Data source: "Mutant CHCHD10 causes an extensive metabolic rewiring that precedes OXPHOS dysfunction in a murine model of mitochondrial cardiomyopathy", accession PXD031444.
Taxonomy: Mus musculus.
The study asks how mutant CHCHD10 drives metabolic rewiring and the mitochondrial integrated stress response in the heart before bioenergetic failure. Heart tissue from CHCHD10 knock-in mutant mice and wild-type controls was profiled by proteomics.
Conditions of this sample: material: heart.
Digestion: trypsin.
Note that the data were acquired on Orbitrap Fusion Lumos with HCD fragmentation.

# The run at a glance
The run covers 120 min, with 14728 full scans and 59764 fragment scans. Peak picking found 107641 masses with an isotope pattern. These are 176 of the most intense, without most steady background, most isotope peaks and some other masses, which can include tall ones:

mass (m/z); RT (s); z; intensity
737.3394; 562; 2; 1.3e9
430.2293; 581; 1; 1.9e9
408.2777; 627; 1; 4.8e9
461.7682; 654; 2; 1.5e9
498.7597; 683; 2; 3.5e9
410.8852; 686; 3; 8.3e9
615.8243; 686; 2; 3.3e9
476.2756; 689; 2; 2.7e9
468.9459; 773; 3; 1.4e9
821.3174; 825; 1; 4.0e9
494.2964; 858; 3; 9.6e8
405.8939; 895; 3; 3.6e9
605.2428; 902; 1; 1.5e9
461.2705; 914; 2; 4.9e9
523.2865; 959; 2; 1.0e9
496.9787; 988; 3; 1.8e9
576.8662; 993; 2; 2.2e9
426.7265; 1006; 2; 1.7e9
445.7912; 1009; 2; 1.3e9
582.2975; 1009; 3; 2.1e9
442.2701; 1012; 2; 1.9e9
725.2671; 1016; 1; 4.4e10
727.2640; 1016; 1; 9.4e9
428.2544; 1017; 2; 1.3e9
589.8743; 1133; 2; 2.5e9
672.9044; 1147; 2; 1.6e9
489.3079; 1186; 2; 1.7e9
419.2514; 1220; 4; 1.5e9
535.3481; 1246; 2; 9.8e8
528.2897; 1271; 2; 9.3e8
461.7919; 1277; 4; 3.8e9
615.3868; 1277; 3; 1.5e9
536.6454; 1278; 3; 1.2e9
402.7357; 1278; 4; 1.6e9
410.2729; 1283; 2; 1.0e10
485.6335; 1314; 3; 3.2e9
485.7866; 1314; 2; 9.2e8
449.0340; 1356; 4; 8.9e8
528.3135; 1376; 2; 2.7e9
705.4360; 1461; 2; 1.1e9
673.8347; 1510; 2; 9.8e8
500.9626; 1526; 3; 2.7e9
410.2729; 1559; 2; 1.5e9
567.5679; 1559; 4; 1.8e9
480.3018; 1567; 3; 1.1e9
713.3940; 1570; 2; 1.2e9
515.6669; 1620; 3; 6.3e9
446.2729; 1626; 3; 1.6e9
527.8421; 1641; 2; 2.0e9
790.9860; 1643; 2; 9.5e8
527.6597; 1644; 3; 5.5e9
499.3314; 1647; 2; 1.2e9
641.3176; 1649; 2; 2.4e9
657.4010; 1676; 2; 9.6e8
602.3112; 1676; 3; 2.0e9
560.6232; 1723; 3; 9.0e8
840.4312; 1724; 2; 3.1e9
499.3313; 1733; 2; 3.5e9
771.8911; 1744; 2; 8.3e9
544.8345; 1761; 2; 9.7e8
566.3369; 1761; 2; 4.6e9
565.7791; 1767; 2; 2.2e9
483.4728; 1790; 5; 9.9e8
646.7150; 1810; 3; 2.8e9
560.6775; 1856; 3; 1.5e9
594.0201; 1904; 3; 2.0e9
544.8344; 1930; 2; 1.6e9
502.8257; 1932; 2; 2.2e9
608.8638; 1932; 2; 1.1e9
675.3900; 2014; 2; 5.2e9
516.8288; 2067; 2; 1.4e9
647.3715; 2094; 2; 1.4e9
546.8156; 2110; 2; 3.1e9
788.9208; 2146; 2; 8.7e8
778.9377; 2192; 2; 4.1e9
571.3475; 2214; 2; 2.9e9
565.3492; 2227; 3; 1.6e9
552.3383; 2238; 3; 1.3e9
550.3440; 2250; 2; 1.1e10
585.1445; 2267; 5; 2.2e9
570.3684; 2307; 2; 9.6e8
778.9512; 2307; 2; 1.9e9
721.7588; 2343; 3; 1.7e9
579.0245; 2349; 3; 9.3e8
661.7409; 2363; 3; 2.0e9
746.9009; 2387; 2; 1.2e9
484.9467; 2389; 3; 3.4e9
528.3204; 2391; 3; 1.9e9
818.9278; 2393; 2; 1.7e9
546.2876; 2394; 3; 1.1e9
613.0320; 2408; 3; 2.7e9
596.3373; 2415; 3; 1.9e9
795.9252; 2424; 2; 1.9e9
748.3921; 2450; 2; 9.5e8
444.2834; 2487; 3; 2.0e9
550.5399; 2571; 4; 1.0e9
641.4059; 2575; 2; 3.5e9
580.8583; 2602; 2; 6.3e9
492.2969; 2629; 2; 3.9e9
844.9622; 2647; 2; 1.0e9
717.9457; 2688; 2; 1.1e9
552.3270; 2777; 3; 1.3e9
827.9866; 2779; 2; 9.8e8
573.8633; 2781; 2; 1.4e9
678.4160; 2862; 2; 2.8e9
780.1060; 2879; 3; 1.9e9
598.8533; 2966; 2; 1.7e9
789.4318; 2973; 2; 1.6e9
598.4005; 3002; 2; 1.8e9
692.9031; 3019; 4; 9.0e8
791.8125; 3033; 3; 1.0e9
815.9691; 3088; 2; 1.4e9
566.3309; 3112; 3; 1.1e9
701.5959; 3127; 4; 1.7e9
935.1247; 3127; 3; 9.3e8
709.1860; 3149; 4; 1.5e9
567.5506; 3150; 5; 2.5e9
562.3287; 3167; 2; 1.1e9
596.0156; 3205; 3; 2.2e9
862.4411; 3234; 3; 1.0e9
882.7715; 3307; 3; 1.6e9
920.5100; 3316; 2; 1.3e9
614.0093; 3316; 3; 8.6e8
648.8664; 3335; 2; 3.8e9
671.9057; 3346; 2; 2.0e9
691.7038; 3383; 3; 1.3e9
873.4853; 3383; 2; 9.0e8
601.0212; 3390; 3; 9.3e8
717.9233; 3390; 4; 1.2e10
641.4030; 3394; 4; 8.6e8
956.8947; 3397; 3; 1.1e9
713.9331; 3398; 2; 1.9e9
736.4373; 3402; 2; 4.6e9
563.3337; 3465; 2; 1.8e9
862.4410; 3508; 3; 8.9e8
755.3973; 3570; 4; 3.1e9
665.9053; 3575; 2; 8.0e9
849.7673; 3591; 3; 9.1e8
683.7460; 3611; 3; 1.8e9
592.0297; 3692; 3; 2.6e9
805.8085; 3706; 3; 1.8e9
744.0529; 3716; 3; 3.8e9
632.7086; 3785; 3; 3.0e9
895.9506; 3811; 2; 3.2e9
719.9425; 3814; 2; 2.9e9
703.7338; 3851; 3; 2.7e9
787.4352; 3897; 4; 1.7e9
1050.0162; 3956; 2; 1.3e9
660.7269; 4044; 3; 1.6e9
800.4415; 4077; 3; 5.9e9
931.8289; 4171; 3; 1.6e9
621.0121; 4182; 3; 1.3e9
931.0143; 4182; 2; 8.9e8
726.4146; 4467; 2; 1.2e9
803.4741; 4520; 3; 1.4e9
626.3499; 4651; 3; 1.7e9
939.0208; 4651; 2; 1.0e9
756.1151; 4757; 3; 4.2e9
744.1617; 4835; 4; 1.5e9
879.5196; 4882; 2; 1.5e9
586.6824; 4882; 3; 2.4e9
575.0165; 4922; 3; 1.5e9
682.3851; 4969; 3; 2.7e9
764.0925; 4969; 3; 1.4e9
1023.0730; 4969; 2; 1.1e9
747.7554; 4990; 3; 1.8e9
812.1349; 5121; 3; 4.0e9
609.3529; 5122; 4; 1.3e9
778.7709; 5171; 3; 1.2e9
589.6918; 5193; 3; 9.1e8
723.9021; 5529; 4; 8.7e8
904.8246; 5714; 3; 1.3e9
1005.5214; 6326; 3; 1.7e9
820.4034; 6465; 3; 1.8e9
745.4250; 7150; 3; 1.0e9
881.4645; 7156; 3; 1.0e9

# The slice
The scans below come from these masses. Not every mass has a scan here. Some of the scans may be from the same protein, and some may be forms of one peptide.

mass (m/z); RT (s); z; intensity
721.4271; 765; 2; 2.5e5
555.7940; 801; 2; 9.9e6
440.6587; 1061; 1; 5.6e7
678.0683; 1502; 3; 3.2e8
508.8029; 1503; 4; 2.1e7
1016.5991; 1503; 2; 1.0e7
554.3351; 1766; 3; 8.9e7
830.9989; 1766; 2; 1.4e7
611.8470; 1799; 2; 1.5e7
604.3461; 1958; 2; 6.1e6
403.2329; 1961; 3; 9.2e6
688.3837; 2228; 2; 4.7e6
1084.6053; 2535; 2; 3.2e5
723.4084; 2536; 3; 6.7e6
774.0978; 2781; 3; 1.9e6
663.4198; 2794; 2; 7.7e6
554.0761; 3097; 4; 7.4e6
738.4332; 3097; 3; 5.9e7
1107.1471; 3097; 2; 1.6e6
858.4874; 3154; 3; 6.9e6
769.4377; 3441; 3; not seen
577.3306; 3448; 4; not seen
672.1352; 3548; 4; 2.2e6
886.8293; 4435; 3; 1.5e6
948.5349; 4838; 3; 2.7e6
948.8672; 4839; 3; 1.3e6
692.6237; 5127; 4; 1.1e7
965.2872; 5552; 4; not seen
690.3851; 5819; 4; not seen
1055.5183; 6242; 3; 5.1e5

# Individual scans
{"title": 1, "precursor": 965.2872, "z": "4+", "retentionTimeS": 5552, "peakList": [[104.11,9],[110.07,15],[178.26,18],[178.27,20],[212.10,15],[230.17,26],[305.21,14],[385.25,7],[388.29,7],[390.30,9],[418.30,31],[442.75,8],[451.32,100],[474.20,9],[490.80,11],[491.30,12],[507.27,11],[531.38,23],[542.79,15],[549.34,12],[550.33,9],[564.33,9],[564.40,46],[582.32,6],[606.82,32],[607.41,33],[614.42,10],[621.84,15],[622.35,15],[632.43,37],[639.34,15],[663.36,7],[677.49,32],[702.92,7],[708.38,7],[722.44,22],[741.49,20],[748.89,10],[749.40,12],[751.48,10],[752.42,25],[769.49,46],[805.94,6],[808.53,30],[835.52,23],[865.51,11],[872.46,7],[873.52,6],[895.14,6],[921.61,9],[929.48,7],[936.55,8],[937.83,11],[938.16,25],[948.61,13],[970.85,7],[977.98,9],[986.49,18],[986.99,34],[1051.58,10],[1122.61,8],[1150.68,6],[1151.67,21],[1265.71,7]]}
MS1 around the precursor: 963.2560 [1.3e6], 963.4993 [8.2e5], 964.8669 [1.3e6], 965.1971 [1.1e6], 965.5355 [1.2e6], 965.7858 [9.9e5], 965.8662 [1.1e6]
Annotated peaks: 110.07 is Imm-H, 305.21 is tag ion, 451.32 is y1, 582.32 is b2, 607.41 is y3, 639.34 is b3, 722.44 is y4, 752.42 is b4, 835.52 is y5, 865.51 is b5, 895.14 is b19^3+, 936.55 is b6, 937.83 is b20^3+, 938.16 is b20^3+ iso1, 948.61 is y6, 970.85 is b21^3+, 1051.58 is b7, 1122.61 is b8
Rank 1: [TMTpro]-NYGILADATEQVGQHK[TMTpro]DAYQVILDGVK[TMTpro], probability 99%
Source protein: Apoptosis inhibitor 5 (Api5, O35841)

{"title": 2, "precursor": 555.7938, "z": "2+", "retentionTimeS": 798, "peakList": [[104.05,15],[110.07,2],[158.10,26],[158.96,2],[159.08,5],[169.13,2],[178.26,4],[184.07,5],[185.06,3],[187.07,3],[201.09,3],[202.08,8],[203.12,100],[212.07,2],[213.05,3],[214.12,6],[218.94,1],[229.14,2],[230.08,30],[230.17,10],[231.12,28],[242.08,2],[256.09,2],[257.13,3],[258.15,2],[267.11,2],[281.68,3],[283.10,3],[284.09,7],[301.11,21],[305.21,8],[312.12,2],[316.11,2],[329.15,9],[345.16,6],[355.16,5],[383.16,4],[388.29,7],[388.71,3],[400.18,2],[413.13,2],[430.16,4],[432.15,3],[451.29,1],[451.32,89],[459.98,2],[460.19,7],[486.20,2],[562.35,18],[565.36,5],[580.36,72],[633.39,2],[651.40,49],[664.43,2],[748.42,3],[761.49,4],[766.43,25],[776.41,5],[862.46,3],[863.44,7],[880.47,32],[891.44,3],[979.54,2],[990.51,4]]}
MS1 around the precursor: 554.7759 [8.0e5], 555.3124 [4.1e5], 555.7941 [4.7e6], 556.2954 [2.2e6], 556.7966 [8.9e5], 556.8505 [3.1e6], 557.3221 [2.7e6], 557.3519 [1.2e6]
Annotated peaks: 104.05 is Imm-M, 159.08 is internal-DA-CO, 187.07 is internal-DA, 201.09 is internal-AE, 202.08 is internal-ND-CO, 203.12 is a2, 214.12 is internal-VN, 230.08 is internal-ND, 231.12 is b2, 301.11 is internal-NDA, 305.21 is tag ion, 316.11 is internal-DAE, 329.15 is internal-VND, 345.16 is b3, 400.18 is internal-VNDA, 430.16 is internal-NDAE, 451.32 is y1, 460.19 is b4, 562.35 is y2-H2O, 580.36 is y2, 633.39 is y3-H2O, 651.40 is y3, 748.42 is y4-H2O, 766.43 is y4, 862.46 is y5-H2O, 863.44 is y5-NH3, 880.47 is y5, 979.54 is y6
Rank 1: MVNDAEK[TMTpro], probability 99%
Source protein: Endoplasmic reticulum chaperone BiP (Hspa5, P20029)

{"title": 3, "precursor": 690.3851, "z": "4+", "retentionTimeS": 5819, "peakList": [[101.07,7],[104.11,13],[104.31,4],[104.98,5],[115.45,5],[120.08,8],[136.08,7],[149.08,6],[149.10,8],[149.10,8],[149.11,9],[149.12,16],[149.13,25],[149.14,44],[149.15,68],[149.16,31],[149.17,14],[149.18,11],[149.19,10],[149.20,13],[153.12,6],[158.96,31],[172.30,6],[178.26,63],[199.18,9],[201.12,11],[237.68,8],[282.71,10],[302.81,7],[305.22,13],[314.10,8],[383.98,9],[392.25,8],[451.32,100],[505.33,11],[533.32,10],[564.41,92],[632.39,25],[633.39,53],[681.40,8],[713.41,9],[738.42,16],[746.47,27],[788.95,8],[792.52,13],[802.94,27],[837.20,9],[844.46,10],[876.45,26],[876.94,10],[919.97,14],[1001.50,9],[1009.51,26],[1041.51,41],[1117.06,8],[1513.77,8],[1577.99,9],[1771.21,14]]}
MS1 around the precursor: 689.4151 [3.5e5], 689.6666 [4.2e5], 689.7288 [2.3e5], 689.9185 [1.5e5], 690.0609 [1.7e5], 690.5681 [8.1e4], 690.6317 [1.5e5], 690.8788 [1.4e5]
Annotated peaks: 101.07 is Imm-Q, 282.71 is y2^2+, 305.22 is tag ion, 392.25 is b1, 451.32 is y1, 505.33 is b2, 564.41 is y2, 633.39 is b3, 738.42 is b10^2+, 746.47 is b4, 792.52 is y4, 802.94 is b11^2+, 876.45 is b12^2+, 919.97 is b13^2+, 1041.51 is b15^2+
Rank 1: [TMTpro]-SLQLLMDRVDEM[Oxidation]SQDIIK[TMTpro], probability 90%
Source protein: Eukaryotic translation initiation factor 3 subunit H (Eif3h, Q91WK2)

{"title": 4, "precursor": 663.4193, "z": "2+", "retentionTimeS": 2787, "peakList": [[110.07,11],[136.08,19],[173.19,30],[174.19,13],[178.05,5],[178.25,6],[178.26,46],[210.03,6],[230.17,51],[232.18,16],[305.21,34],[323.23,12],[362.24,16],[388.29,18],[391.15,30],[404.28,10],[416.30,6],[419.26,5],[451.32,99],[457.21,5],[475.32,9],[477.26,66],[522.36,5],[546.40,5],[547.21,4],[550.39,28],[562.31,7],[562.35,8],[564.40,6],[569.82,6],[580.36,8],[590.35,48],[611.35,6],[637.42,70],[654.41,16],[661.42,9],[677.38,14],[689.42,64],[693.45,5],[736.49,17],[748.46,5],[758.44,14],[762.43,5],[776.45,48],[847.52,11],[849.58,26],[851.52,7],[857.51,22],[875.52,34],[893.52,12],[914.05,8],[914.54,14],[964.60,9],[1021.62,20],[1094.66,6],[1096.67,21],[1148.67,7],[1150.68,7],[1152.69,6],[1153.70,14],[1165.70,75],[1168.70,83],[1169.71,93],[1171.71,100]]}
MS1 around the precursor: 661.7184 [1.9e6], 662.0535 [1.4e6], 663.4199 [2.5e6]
Annotated peaks: 305.21 is tag ion, 362.24 is b1, 451.32 is y1, 477.26 is b2, 550.39 is y2, 562.35 is a3, 590.35 is b3, 637.42 is y3, 654.41 is p-H2O^2+, 661.42 is a4, 689.42 is b4, 736.49 is y4, 748.46 is a5, 758.44 is b5-H2O, 776.45 is b5, 847.52 is a6, 849.58 is y5, 857.51 is b6-H2O, 875.52 is b6, 964.60 is y6
Rank 1: [TMTpro]-GDLVSVK[TMTpro], probability 99%
Source protein: Large ribosomal subunit protein bL9m (Mrpl9, Q99N94)

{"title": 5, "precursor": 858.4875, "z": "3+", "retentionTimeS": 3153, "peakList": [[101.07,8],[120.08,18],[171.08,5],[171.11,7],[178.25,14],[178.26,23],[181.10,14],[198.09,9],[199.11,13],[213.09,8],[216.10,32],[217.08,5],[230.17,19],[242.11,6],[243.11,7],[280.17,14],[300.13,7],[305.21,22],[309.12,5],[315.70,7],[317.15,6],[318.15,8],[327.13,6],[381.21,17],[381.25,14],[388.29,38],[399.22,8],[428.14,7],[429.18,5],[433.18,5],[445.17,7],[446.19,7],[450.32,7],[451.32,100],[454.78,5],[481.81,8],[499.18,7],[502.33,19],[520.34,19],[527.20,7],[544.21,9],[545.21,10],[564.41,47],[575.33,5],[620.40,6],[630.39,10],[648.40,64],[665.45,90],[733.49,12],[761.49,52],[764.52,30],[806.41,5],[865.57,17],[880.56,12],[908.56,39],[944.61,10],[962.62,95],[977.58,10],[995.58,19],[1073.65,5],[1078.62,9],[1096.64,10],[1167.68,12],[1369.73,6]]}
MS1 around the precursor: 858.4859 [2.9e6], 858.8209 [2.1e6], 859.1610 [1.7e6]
Annotated peaks: 101.07 is Imm-Q, 120.08 is Imm-F, 171.11 is internal-PT-CO, 181.10 is internal-PT-H2O, 198.09 is internal-SQ-H2O, 199.11 is internal-PT, 216.10 is internal-SQ, 243.11 is internal-NQ, 305.21 is tag ion, 315.70 is b3-H2O^2+, 381.25 is b4^2+, 399.22 is internal-PTVT, 445.17 is internal-SDNQ, 451.32 is y1, 454.78 is b5^2+, 481.81 is y6^2+, 502.33 is b2-H2O, 520.34 is b2, 564.41 is y2, 575.33 is b8-H2O^2+, 620.40 is a3, 630.39 is b3-H2O, 648.40 is b3, 665.45 is y3, 733.49 is a4, 761.49 is b4, 764.52 is y4, 806.41 is b12^2+, 865.57 is y5, 880.56 is a5, 908.56 is b5, 944.61 is y6-H2O, 962.62 is y6, 977.58 is b6-H2O, 995.58 is b6, 1073.65 is y7-NH3, 1078.62 is b7-H2O, 1096.64 is b7, 1167.68 is b8, 1369.73 is b10
Rank 1: K[TMTpro]SQIFSTASDNQPTVTIK[TMTpro], probability 98%
Source protein: Endoplasmic reticulum chaperone BiP (Hspa5, P20029)

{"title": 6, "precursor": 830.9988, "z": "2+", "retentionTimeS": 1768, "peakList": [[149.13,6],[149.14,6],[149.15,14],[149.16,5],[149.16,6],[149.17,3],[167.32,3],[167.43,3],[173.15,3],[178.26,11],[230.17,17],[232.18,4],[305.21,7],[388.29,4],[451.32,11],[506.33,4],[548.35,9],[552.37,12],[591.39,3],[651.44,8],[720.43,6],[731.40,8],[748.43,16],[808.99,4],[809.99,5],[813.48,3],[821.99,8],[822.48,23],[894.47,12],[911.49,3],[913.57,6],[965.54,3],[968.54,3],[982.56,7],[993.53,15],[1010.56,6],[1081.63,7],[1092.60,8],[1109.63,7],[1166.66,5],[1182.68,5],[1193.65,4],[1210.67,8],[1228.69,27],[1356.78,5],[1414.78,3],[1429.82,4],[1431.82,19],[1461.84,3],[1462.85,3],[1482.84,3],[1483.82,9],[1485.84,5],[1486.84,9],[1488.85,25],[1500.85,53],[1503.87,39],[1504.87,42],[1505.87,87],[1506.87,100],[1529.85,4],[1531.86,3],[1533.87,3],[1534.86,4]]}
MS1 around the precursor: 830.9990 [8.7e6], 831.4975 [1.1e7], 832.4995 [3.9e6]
Annotated peaks: 305.21 is tag ion, 451.32 is y1, 548.35 is b2, 552.37 is y2, 591.39 is a3, 651.44 is y3, 720.43 is a4, 731.40 is b4-NH3, 748.43 is b4, 821.99 is p-H2O^2+, 822.48 is p-NH3^2+, 894.47 is b5-NH3, 911.49 is b5, 913.57 is y5, 982.56 is a6, 993.53 is b6-NH3, 1010.56 is b6, 1081.63 is a7, 1092.60 is b7-NH3, 1109.63 is b7, 1182.68 is a8, 1193.65 is b8-NH3, 1210.67 is b8
Rank 1: [TMTpro]-SRAEYVVTK[TMTpro], probability 99%
Source protein: NADH dehydrogenase [ubiquinone] iron-sulfur protein 7, mitochondrial (Ndufs7, Q9DC70)

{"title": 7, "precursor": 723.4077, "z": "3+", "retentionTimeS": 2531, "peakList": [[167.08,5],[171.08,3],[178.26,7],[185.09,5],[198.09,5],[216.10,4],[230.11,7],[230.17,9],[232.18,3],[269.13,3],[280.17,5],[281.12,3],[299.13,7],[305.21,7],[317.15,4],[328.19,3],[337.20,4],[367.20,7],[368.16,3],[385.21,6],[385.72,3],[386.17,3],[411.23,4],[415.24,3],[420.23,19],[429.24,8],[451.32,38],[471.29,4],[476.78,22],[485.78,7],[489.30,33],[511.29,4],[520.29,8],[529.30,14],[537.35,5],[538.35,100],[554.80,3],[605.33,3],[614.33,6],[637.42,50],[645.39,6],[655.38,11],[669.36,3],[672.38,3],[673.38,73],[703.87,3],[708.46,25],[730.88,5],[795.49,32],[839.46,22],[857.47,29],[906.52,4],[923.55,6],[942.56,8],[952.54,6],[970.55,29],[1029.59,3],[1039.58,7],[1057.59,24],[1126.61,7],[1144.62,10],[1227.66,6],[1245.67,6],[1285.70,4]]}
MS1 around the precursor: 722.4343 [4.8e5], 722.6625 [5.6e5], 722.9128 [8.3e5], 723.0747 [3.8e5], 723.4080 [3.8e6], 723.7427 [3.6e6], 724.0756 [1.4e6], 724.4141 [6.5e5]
Annotated peaks: 167.08 is internal-SP-H2O, 185.09 is internal-SP, 198.09 is internal-QS-H2O, 216.10 is internal-QS, 230.11 is internal-TQ, 299.13 is internal-STQ-H2O, 305.21 is tag ion, 317.15 is internal-STQ, 385.21 is internal-SPSL, 451.32 is y1, 471.29 is b2-H2O, 489.30 is b2, 538.35 is y2, 637.42 is y3, 645.39 is a4, 655.38 is b4-H2O, 673.38 is b4, 708.46 is y4, 795.49 is y5, 839.46 is b6-H2O, 857.47 is b6, 906.52 is y6-NH3, 923.55 is y6, 942.56 is a7, 952.54 is b7-H2O, 970.55 is b7, 1029.59 is a8, 1039.58 is b8-H2O, 1057.59 is b8, 1126.61 is b9-H2O, 1144.62 is b9, 1227.66 is b10-H2O, 1245.67 is b10
Rank 1: [TMTpro]-PSPSPSLSSTQSAVSK[TMTpro], probability 99%
Source protein: NADH dehydrogenase [ubiquinone] iron-sulfur protein 7, mitochondrial (Ndufs7, Q9DC70)

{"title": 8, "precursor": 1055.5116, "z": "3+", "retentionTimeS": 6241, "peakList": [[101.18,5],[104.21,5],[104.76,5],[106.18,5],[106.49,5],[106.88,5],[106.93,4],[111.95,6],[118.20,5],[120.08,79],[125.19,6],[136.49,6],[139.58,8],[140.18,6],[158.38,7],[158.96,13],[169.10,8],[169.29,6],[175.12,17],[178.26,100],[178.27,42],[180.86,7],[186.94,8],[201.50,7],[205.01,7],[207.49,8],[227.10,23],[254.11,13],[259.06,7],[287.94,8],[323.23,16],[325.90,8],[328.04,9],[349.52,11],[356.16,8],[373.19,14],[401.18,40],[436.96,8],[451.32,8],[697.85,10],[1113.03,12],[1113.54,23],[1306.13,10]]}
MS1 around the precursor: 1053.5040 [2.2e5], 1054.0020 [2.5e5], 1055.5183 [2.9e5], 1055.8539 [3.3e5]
Annotated peaks: none made
Rank 1: no peptide assigned

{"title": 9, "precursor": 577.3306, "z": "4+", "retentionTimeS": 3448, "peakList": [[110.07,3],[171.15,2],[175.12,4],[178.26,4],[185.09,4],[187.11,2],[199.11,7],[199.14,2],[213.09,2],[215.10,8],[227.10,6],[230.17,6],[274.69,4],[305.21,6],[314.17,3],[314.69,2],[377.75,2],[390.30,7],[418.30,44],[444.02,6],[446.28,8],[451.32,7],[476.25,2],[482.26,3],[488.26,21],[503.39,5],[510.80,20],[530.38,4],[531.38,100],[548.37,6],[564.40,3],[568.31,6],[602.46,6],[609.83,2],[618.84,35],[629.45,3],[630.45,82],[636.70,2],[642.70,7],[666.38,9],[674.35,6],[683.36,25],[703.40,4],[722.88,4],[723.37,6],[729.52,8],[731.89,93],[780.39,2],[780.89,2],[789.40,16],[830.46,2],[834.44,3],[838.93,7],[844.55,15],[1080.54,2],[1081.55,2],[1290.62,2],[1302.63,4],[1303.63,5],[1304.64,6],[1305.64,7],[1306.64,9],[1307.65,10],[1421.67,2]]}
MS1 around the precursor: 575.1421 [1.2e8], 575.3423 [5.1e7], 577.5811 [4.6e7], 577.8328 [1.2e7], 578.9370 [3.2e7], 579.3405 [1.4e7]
Annotated peaks: 110.07 is Imm-H, 171.15 is internal-VV-CO, 175.12 is y1, 185.09 is internal-DP-CO, 187.11 is internal-VD-CO, 199.11 is internal-PE-CO, 199.14 is internal-VV, 213.09 is internal-DP, 215.10 is internal-VD, 227.10 is internal-PE, 305.21 is tag ion, 314.17 is internal-VVD, 377.75 is y3^2+, 390.30 is a1, 418.30 is b1, 446.28 is y4^2+, 488.26 is y9^3+, 503.39 is a2, 510.80 is y5^2+, 531.38 is b2, 568.31 is y6^2+, 602.46 is a3, 609.83 is y7-H2O^2+, 618.84 is y7^2+, 630.45 is b3, 674.35 is y8-H2O^2+, 683.36 is y8^2+, 722.88 is y9-H2O^2+, 723.37 is y9-NH3^2+, 729.52 is b4, 731.89 is y9^2+, 780.39 is y10-H2O^2+, 780.89 is y10-NH3^2+, 789.40 is y10^2+, 838.93 is y11^2+, 844.55 is b5
Rank 1: [TMTpro]-LLVVDPETDEHFK[TMTpro]R, probability 99%
Source protein: Na(+)/H(+) exchange regulatory cofactor NHE-RF2 (Nherf2, Q9JHL1)

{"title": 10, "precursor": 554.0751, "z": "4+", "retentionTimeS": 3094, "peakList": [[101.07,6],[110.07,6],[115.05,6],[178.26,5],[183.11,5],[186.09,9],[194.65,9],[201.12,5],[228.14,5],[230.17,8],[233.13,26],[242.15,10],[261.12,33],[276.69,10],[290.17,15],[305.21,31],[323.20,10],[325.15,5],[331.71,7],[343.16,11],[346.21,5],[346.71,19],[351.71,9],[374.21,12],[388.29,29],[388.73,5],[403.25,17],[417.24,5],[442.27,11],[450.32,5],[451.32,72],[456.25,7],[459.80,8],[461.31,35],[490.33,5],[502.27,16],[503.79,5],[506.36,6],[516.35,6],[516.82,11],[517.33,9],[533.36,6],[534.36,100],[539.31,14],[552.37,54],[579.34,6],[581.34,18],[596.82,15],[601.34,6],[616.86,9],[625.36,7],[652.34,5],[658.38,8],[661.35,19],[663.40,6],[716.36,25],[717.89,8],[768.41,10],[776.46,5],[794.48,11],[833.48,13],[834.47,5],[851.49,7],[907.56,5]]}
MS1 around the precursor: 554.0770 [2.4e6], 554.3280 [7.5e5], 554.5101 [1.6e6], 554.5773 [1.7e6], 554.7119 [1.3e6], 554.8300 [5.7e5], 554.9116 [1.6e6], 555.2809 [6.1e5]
Annotated peaks: 101.07 is Imm-Q, 228.14 is internal-IGG, 276.69 is y2^2+, 305.21 is tag ion, 331.71 is y3-H2O^2+, 343.16 is internal-QVD, 374.21 is internal-PYI, 388.73 is b4-H2O^2+, 417.24 is y6-H2O^2+, 451.32 is y1, 456.25 is internal-IQVD, 502.27 is internal-PYIQ, 506.36 is a2, 516.35 is b2-H2O, 517.33 is b2-NH3, 534.36 is b2, 552.37 is y2, 601.34 is internal-PYIQV, 625.36 is b8^2+, 663.40 is y3-NH3, 716.36 is internal-PYIQVD, 776.46 is b4-H2O, 794.48 is b4, 833.48 is y6-H2O, 834.47 is y6-NH3, 851.49 is y6, 907.56 is b5
Rank 1: TK[TMTpro]PYIQVDIGGGQTK[TMTpro], probability 99%
Source protein: Endoplasmic reticulum chaperone BiP (Hspa5, P20029)

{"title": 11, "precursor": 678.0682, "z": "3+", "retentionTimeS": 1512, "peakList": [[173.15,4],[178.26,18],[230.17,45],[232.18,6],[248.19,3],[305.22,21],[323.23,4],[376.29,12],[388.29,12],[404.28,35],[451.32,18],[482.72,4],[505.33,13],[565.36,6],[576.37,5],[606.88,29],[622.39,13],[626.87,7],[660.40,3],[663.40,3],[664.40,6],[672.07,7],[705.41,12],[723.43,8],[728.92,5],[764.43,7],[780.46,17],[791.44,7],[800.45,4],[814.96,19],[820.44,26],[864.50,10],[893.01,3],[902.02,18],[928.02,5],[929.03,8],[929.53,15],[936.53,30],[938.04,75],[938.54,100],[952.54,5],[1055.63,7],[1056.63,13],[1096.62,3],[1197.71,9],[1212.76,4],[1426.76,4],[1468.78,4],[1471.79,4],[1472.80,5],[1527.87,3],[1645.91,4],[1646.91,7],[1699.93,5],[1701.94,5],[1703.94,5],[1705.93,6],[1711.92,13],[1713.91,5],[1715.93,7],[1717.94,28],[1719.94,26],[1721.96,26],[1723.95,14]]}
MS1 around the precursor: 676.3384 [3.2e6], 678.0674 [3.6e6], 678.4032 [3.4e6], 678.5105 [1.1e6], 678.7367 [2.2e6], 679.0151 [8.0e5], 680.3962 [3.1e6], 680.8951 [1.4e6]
Annotated peaks: 305.22 is tag ion, 376.29 is a1, 404.28 is b1, 451.32 is y1, 505.33 is b2, 565.36 is y2, 576.37 is b3, 606.88 is y6^2+, 622.39 is y3, 626.87 is b6^2+, 664.40 is y7^2+, 672.07 is p-H2O^3+, 705.41 is b4, 723.43 is y4, 728.92 is y8^2+, 764.43 is y9^2+, 780.46 is y5, 791.44 is b10^2+, 814.96 is y10^2+, 820.44 is b5, 1212.76 is y6, 1527.87 is y9
Rank 1: [TMTpro]-VTAEDK[TMTpro]GTGNK[TMTpro], probability 99%
Source protein: Endoplasmic reticulum chaperone BiP (Hspa5, P20029)

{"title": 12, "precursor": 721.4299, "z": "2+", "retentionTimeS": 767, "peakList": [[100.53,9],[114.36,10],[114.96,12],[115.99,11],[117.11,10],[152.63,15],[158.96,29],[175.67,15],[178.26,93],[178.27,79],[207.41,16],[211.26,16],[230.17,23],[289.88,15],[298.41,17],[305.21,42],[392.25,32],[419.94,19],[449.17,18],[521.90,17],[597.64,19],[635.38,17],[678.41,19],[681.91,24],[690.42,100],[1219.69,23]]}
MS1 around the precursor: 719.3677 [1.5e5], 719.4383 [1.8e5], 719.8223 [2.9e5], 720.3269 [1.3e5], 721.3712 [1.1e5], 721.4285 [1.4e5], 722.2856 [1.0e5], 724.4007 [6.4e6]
Annotated peaks: none made
Rank 1: no confident match

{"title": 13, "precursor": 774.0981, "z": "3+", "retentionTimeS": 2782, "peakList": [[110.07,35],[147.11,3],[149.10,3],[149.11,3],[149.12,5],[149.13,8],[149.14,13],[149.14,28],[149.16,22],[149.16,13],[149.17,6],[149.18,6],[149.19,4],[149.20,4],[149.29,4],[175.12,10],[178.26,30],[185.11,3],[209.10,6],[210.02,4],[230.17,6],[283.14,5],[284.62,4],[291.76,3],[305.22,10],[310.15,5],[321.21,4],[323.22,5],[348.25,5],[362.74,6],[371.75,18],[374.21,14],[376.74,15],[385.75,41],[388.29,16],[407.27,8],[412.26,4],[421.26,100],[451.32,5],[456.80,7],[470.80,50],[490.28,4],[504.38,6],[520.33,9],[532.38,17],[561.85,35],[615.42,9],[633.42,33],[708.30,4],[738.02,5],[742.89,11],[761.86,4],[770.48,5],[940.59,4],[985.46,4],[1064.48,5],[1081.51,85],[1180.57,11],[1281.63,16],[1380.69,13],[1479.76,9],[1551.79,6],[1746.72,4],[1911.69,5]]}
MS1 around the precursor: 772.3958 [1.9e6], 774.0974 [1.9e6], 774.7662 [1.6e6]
Annotated peaks: 110.07 is Imm-H, 175.12 is y1, 209.10 is internal-HA, 305.22 is tag ion, 310.15 is internal-THA, 374.21 is y3, 376.74 is b4-H2O^2+, 385.75 is b4^2+, 412.26 is b5-H2O^2+, 421.26 is b5^2+, 470.80 is b6^2+, 504.38 is a2, 520.33 is b7^2+, 532.38 is b2, 561.85 is b8-H2O^2+, 615.42 is b3-H2O, 633.42 is b3, 708.30 is internal-PAYFND, 770.48 is b4, 940.59 is b6, 1064.48 is y9-NH3, 1081.51 is y9, 1180.57 is y10, 1380.69 is y12, 1479.76 is y13
Rank 1: [TMTpro]-KVTHAVVTVPAYFNDAQR, probability 95%
Source protein: Endoplasmic reticulum chaperone BiP (Hspa5, P20029)

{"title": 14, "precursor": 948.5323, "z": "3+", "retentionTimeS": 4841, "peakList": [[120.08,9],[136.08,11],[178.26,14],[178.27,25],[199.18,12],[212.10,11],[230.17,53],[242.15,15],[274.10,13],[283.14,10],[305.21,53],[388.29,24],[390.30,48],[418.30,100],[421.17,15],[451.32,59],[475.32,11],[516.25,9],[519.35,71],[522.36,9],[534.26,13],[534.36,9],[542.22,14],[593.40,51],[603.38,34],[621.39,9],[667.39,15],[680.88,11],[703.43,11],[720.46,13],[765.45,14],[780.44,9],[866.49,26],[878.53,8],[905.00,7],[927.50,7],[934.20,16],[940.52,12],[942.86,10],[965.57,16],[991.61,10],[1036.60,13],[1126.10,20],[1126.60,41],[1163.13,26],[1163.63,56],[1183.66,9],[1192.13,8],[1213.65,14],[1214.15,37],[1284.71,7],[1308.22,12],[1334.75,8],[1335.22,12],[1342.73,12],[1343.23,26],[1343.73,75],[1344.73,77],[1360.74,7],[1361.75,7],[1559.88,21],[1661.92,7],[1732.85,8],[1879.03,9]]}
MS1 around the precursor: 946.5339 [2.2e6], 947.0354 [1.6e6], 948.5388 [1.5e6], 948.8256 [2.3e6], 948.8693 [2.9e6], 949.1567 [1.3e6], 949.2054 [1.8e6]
Annotated peaks: 120.08 is Imm-F, 136.08 is Imm-Y, 305.21 is tag ion, 390.30 is a1, 418.30 is b1, 451.32 is y1, 519.35 is b2, 522.36 is y2, 593.40 is y3, 667.39 is y10^2+, 703.43 is b4, 765.45 is y5, 780.44 is y12^2+, 866.49 is b5, 878.53 is y6, 942.86 is p-NH3^3+, 965.57 is b6, 991.61 is y7, 1036.60 is b7, 1126.10 is b18^2+, 1126.60 is b18^2+ iso1, 1163.13 is y19^2+, 1163.63 is y19^2+ iso1, 1183.66 is b8, 1213.65 is y20^2+, 1214.15 is y20^2+ iso1, 1284.71 is b9, 1559.88 is y12, 1879.03 is y15
Rank 1: [TMTpro]-ITPSYVAFTPEGERLIGDAAK[TMTpro], probability 99%
Source protein: Endoplasmic reticulum chaperone BiP (Hspa5, P20029)

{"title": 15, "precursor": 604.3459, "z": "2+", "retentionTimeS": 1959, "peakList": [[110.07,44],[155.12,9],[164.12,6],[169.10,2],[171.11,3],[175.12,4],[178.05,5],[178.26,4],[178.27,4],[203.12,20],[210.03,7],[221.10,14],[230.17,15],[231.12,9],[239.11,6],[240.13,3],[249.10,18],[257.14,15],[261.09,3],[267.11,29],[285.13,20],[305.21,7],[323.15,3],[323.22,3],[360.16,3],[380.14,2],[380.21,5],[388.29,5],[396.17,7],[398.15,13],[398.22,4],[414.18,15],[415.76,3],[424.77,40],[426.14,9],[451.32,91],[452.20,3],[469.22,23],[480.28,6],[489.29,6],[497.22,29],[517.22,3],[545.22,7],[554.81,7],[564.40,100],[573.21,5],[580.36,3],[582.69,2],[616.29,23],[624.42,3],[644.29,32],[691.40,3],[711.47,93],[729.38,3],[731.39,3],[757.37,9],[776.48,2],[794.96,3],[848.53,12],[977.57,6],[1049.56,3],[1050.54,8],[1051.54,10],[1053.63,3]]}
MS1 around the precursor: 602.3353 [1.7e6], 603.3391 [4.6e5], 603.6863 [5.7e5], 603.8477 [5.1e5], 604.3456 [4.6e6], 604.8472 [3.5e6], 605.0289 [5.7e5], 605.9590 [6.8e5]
Annotated peaks: 110.07 is Imm-H, 203.12 is a2, 231.12 is b2, 239.11 is internal-EH-CO, 249.10 is internal-EH-H2O, 257.14 is internal-HF-CO, 261.09 is internal-ME, 267.11 is internal-EH, 285.13 is internal-HF, 305.21 is tag ion, 360.16 is b3, 380.14 is internal-MEH-H2O, 396.17 is internal-EHF-H2O, 398.15 is internal-MEH, 398.22 is internal-HFI, 414.18 is internal-EHF, 424.77 is y4^2+, 451.32 is y1, 469.22 is a4, 480.28 is y5-H2O^2+, 489.29 is y5^2+, 497.22 is b4, 545.22 is internal-MEHF, 554.81 is y6^2+, 564.40 is y2, 616.29 is a5, 644.29 is b5, 711.47 is y3, 729.38 is a6, 757.37 is b6, 848.53 is y4, 977.57 is y5
Rank 1: VMEHFIK[TMTpro], probability 99%
Source protein: Endoplasmic reticulum chaperone BiP (Hspa5, P20029)

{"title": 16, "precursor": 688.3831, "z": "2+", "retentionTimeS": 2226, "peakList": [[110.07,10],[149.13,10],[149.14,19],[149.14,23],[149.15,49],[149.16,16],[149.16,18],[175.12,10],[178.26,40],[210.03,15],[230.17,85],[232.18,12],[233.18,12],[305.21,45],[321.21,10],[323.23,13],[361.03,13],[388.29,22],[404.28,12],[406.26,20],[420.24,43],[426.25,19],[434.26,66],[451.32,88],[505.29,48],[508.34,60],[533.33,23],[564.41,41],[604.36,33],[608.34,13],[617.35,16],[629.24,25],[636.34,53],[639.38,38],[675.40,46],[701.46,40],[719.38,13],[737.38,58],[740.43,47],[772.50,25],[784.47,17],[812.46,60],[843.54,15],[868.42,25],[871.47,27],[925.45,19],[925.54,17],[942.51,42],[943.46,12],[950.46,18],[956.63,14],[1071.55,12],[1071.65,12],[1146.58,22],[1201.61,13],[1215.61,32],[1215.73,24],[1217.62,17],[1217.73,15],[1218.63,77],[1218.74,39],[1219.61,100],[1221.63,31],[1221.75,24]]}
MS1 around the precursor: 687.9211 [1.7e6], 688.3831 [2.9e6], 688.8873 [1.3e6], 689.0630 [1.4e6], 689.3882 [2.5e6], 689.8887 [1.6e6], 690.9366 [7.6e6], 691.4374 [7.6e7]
Annotated peaks: 305.21 is tag ion, 406.26 is a1, 434.26 is b1, 451.32 is y1, 505.29 is b2, 508.34 is y2, 608.34 is a3, 636.34 is b3, 639.38 is y3, 719.38 is b4-H2O, 737.38 is b4, 740.43 is y4, 868.42 is b5, 871.47 is y5, 942.51 is y6
Rank 1: [TMTpro]-EAMTMGK[TMTpro], probability 99%
Source protein: DENN domain-containing protein 10 (Dennd10, Q9D8N2)

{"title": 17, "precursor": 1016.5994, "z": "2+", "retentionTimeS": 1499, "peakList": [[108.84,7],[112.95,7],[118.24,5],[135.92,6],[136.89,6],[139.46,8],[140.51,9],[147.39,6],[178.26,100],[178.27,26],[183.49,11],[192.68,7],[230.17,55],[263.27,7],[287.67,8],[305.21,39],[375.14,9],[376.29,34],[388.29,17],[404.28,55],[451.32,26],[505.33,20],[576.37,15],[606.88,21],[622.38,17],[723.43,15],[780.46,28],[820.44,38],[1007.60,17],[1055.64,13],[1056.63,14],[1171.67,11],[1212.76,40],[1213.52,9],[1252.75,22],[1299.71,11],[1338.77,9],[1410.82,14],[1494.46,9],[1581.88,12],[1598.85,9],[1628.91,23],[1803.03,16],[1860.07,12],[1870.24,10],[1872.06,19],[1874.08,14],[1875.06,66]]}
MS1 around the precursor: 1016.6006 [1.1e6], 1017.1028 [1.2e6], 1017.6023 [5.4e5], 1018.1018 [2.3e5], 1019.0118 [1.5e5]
The same neutral mass as scan 11, at another charge and at about the same time. Recurring here: scan 11's b3, b5, y1, y3, y4, y5, y6 and y6^2+.
Annotated peaks: 305.21 is tag ion, 376.29 is a1, 404.28 is b1, 451.32 is y1, 505.33 is b2, 576.37 is b3, 606.88 is y6^2+, 622.38 is y3, 723.43 is y4, 780.46 is y5, 820.44 is b5, 1007.60 is p-H2O^2+, 1212.76 is y6, 1252.75 is b6, 1410.82 is b8, 1581.88 is b10, 1628.91 is y10
Rank 1: [TMTpro]-VTAEDK[TMTpro]GTGNK[TMTpro], probability 99%
Source protein: Endoplasmic reticulum chaperone BiP (Hspa5, P20029)

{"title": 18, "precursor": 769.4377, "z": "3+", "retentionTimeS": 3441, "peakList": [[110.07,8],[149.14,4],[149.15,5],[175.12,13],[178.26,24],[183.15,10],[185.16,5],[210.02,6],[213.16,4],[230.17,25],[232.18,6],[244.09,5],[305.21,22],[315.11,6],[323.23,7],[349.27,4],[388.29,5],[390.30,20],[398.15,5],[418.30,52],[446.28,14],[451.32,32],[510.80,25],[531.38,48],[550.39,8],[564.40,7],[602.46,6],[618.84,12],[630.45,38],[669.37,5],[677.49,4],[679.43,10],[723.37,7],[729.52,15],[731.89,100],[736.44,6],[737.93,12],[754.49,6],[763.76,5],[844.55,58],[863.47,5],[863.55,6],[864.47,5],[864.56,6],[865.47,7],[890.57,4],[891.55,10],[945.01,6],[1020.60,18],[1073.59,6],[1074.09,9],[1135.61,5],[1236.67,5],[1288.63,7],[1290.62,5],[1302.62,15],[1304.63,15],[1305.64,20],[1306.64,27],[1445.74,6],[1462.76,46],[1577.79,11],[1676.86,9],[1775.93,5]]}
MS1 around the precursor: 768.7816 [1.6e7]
Same neutral mass as scan 9, at another charge and at about the same time. The peaks in common include that scan's b3, b4, b5, y1, y4^2+, y5^2+, y7^2+ and y9^2+.
Annotated peaks: 110.07 is Imm-H, 175.12 is y1, 185.16 is internal-LV-CO, 213.16 is internal-LV, 305.21 is tag ion, 390.30 is a1, 418.30 is b1, 446.28 is y4^2+, 510.80 is y5^2+, 531.38 is b2, 602.46 is a3, 618.84 is y7^2+, 630.45 is b3, 723.37 is y9-NH3^2+, 729.52 is b4, 731.89 is y9^2+, 754.49 is y3, 763.76 is p-NH3^3+, 844.55 is b5, 891.55 is y4, 945.01 is y13^2+, 1020.60 is y5, 1135.61 is y6, 1236.67 is y7, 1445.74 is y9-NH3, 1462.76 is y9, 1577.79 is y10, 1676.86 is y11, 1775.93 is y12
Rank 1: [TMTpro]-LLVVDPETDEHFK[TMTpro]R, probability 99%
Source protein: Na(+)/H(+) exchange regulatory cofactor NHE-RF2 (Nherf2, Q9JHL1)

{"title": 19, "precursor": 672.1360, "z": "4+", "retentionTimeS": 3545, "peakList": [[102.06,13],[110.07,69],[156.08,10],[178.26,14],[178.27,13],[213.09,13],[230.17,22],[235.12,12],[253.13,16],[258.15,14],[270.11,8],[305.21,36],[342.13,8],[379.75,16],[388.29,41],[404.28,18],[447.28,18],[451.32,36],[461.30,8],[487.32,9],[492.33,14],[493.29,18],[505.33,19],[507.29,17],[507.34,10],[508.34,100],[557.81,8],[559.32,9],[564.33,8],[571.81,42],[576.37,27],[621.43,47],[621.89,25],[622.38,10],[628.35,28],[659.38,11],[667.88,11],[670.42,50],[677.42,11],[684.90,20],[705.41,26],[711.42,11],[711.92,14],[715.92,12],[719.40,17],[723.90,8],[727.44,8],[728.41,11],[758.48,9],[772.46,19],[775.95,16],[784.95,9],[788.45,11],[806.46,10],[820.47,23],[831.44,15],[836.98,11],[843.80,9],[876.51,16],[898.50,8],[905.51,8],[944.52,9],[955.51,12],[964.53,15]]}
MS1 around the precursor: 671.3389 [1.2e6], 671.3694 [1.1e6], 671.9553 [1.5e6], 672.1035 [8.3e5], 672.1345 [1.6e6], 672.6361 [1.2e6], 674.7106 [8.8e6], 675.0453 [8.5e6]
Annotated peaks: 102.06 is Imm-E, 110.07 is Imm-H, 258.15 is b3, 305.21 is tag ion, 379.75 is y4^2+, 451.32 is y1, 507.29 is b7^2+, 508.34 is y2, 559.32 is y8^2+, 571.81 is b8^2+, 621.43 is y3, 628.35 is b9^2+, 659.38 is y10^2+, 667.88 is p-NH3^4+, 684.90 is b10^2+, 715.92 is y11^2+, 719.40 is b11-H2O^2+, 728.41 is b11^2+, 758.48 is y4, 772.46 is y12^2+, 775.95 is b12-H2O^2+, 784.95 is b12^2+, 820.47 is b13^2+, 836.98 is y13^2+, 876.51 is b6, 898.50 is b15-H2O^2+, 905.51 is y14^2+, 955.51 is b16-H2O^2+, 964.53 is b16^2+
Rank 1: SAVADK[TMTpro]HELLSLASSNHLGK[TMTpro], probability 99%
Source protein: Eukaryotic translation initiation factor 3 subunit H (Eif3h, Q91WK2)

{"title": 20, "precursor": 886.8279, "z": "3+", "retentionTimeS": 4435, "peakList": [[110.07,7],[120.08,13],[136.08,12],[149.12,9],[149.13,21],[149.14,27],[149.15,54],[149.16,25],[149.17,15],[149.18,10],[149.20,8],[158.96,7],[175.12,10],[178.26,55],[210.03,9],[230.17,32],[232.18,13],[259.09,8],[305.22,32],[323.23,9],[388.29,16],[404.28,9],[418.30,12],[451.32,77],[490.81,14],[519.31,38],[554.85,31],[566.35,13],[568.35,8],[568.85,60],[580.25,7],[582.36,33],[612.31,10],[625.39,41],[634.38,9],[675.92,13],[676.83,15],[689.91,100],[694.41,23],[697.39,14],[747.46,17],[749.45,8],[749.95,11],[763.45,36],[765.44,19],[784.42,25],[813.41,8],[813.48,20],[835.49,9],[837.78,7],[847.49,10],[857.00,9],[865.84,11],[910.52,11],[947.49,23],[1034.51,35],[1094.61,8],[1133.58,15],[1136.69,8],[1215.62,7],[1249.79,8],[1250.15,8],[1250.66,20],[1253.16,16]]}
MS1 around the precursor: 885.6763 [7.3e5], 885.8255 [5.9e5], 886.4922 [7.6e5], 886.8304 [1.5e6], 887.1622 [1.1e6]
Annotated peaks: 120.08 is Imm-F, 136.08 is Imm-Y, 305.22 is tag ion, 451.32 is y1, 490.81 is b3^2+, 519.31 is b4^2+, 568.85 is b5^2+, 582.36 is y2, 625.39 is b6^2+, 689.91 is b7^2+, 697.39 is y3, 763.45 is b8^2+, 784.42 is y4, 847.49 is b10-H2O^2+, 947.49 is y5, 1034.51 is y6, 1133.58 is y7, 1136.69 is b5, 1249.79 is b6
Rank 1: [TMTpro]-K[TMTpro]NEGVIEFVSYSDMK[TMTpro], probability 99%
Source protein: Serine/arginine-rich splicing factor 4 (Srsf4, Q8VE97)

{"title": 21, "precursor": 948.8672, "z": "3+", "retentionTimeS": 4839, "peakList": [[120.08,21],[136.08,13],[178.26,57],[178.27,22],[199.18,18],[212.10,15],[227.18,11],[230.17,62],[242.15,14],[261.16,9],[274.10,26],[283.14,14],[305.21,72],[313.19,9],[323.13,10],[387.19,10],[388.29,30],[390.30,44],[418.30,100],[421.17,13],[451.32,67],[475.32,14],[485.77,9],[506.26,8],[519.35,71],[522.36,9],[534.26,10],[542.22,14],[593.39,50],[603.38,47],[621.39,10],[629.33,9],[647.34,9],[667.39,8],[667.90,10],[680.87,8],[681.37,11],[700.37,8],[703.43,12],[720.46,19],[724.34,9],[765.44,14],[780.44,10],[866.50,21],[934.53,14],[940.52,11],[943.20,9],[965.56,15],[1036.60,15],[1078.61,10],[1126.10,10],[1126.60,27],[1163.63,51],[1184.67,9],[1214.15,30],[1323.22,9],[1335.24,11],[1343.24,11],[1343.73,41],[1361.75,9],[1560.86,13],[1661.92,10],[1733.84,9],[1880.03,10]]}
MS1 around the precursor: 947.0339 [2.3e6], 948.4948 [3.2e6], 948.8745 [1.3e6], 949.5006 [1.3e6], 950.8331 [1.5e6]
Annotated peaks: 120.08 is Imm-F, 136.08 is Imm-Y, 305.21 is tag ion, 390.30 is a1, 418.30 is b1, 451.32 is y1, 519.35 is b2, 522.36 is y2, 593.39 is y3, 667.39 is y10^2+, 703.43 is b4, 765.44 is y5, 780.44 is y12^2+, 866.50 is b5, 965.56 is b6, 1036.60 is b7, 1126.10 is b18^2+, 1126.60 is b18^2+ iso1
Rank 1: [TMTpro]-ITPSYVAFTPEGERLIGDAAK[TMTpro] isolated at M+1, probability 85%
Source protein: Endoplasmic reticulum chaperone BiP (Hspa5, P20029)

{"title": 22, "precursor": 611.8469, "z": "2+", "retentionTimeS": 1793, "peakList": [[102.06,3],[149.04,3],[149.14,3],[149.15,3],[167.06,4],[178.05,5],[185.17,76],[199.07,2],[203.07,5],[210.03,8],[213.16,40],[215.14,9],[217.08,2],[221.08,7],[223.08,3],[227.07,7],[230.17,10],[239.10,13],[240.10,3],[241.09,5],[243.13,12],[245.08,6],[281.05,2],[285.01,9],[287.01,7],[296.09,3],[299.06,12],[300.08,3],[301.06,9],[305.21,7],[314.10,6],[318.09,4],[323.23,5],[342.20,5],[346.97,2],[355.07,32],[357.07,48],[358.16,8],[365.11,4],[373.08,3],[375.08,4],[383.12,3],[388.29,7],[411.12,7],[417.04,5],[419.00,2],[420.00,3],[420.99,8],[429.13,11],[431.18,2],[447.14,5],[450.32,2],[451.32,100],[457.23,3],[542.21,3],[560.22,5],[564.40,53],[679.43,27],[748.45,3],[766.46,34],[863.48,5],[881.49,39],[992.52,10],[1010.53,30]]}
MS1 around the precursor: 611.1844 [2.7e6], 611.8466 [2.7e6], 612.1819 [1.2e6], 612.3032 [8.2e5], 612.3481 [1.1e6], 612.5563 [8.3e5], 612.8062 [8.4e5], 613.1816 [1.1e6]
Annotated peaks: 102.06 is Imm-E, 185.17 is a2, 203.07 is internal-DS, 213.16 is b2, 215.14 is internal-LE-CO, 217.08 is internal-ED-CO, 227.07 is internal-ED-H2O, 243.13 is internal-LE, 245.08 is internal-ED, 300.08 is internal-DSD-H2O, 305.21 is tag ion, 318.09 is internal-DSD, 342.20 is b3, 358.16 is internal-LED, 431.18 is internal-DSDL, 447.14 is internal-EDSD, 451.32 is y1, 457.23 is b4, 564.40 is y2, 679.43 is y3, 748.45 is y4-H2O, 766.46 is y4, 863.48 is y5-H2O, 881.49 is y5, 992.52 is y6-H2O, 1010.53 is y6
Rank 1: VLEDSDLK[TMTpro], probability 99%
Source protein: Endoplasmic reticulum chaperone BiP (Hspa5, P20029)

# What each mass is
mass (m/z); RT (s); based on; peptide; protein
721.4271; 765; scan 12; unknown; -
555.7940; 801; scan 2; MVNDAEK[TMTpro]; Hspa5
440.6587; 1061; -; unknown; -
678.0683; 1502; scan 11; [TMTpro]-VTAEDK[TMTpro]GTGNK[TMTpro]; Hspa5
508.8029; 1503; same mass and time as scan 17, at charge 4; [TMTpro]-VTAEDK[TMTpro]GTGNK[TMTpro]; Hspa5
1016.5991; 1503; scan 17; [TMTpro]-VTAEDK[TMTpro]GTGNK[TMTpro]; Hspa5
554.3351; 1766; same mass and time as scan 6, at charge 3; [TMTpro]-SRAEYVVTK[TMTpro]; Ndufs7
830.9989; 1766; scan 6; [TMTpro]-SRAEYVVTK[TMTpro]; Ndufs7
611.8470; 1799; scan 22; VLEDSDLK[TMTpro]; Hspa5
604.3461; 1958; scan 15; VMEHFIK[TMTpro]; Hspa5
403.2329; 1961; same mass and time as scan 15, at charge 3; VMEHFIK[TMTpro]; Hspa5
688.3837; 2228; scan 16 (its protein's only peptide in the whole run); [TMTpro]-EAMTMGK[TMTpro]; Dennd10 (rests on one peptide)
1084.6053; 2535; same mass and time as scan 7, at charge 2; [TMTpro]-PSPSPSLSSTQSAVSK[TMTpro]; Ndufs7
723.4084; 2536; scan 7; [TMTpro]-PSPSPSLSSTQSAVSK[TMTpro]; Ndufs7
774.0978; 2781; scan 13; [TMTpro]-KVTHAVVTVPAYFNDAQR; Hspa5
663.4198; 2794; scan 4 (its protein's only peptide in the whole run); [TMTpro]-GDLVSVK[TMTpro]; Mrpl9 (rests on one peptide)
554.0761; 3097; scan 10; TK[TMTpro]PYIQVDIGGGQTK[TMTpro]; Hspa5
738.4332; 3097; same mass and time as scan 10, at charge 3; TK[TMTpro]PYIQVDIGGGQTK[TMTpro]; Hspa5
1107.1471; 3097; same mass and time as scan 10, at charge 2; TK[TMTpro]PYIQVDIGGGQTK[TMTpro]; Hspa5
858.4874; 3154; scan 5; K[TMTpro]SQIFSTASDNQPTVTIK[TMTpro]; Hspa5
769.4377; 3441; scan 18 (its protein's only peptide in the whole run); [TMTpro]-LLVVDPETDEHFK[TMTpro]R; Nherf2 (rests on one peptide)
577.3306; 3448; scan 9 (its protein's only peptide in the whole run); [TMTpro]-LLVVDPETDEHFK[TMTpro]R; Nherf2 (rests on one peptide)
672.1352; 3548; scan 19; SAVADK[TMTpro]HELLSLASSNHLGK[TMTpro]; Eif3h
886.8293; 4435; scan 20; [TMTpro]-K[TMTpro]NEGVIEFVSYSDMK[TMTpro]; Srsf4
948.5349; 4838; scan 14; [TMTpro]-ITPSYVAFTPEGERLIGDAAK[TMTpro]; Hspa5
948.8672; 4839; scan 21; [TMTpro]-ITPSYVAFTPEGERLIGDAAK[TMTpro] isolated at M+1; Hspa5
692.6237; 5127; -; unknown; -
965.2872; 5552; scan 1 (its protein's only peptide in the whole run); [TMTpro]-NYGILADATEQVGQHK[TMTpro]DAYQVILDGVK[TMTpro]; Api5 (rests on one peptide)
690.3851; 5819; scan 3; [TMTpro]-SLQLLMDRVDEM[Oxidation]SQDIIK[TMTpro]; Eif3h
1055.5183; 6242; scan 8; unknown; -

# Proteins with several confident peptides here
- Scans 2, 5, 10, 11, 13, 14, 15, 17, 21 and 22: 8 peptides of Endoplasmic reticulum chaperone BiP (Hspa5, P20029). These scans cover residues 62-82, 125-139, 165-182, 263-269, 346-353, 448-465, 512-522 and 542-548 of its 655 residues.
- Scans 3 and 19: 2 peptides of Eukaryotic translation initiation factor 3 subunit H (Eif3h, Q91WK2). These scans cover residues 222-259 of its 352 residues.
- Scans 6 and 7: 2 peptides of NADH dehydrogenase [ubiquinone] iron-sulfur protein 7, mitochondrial (Ndufs7, Q9DC70). These scans cover residues 38-53 and 69-77 of its 224 residues.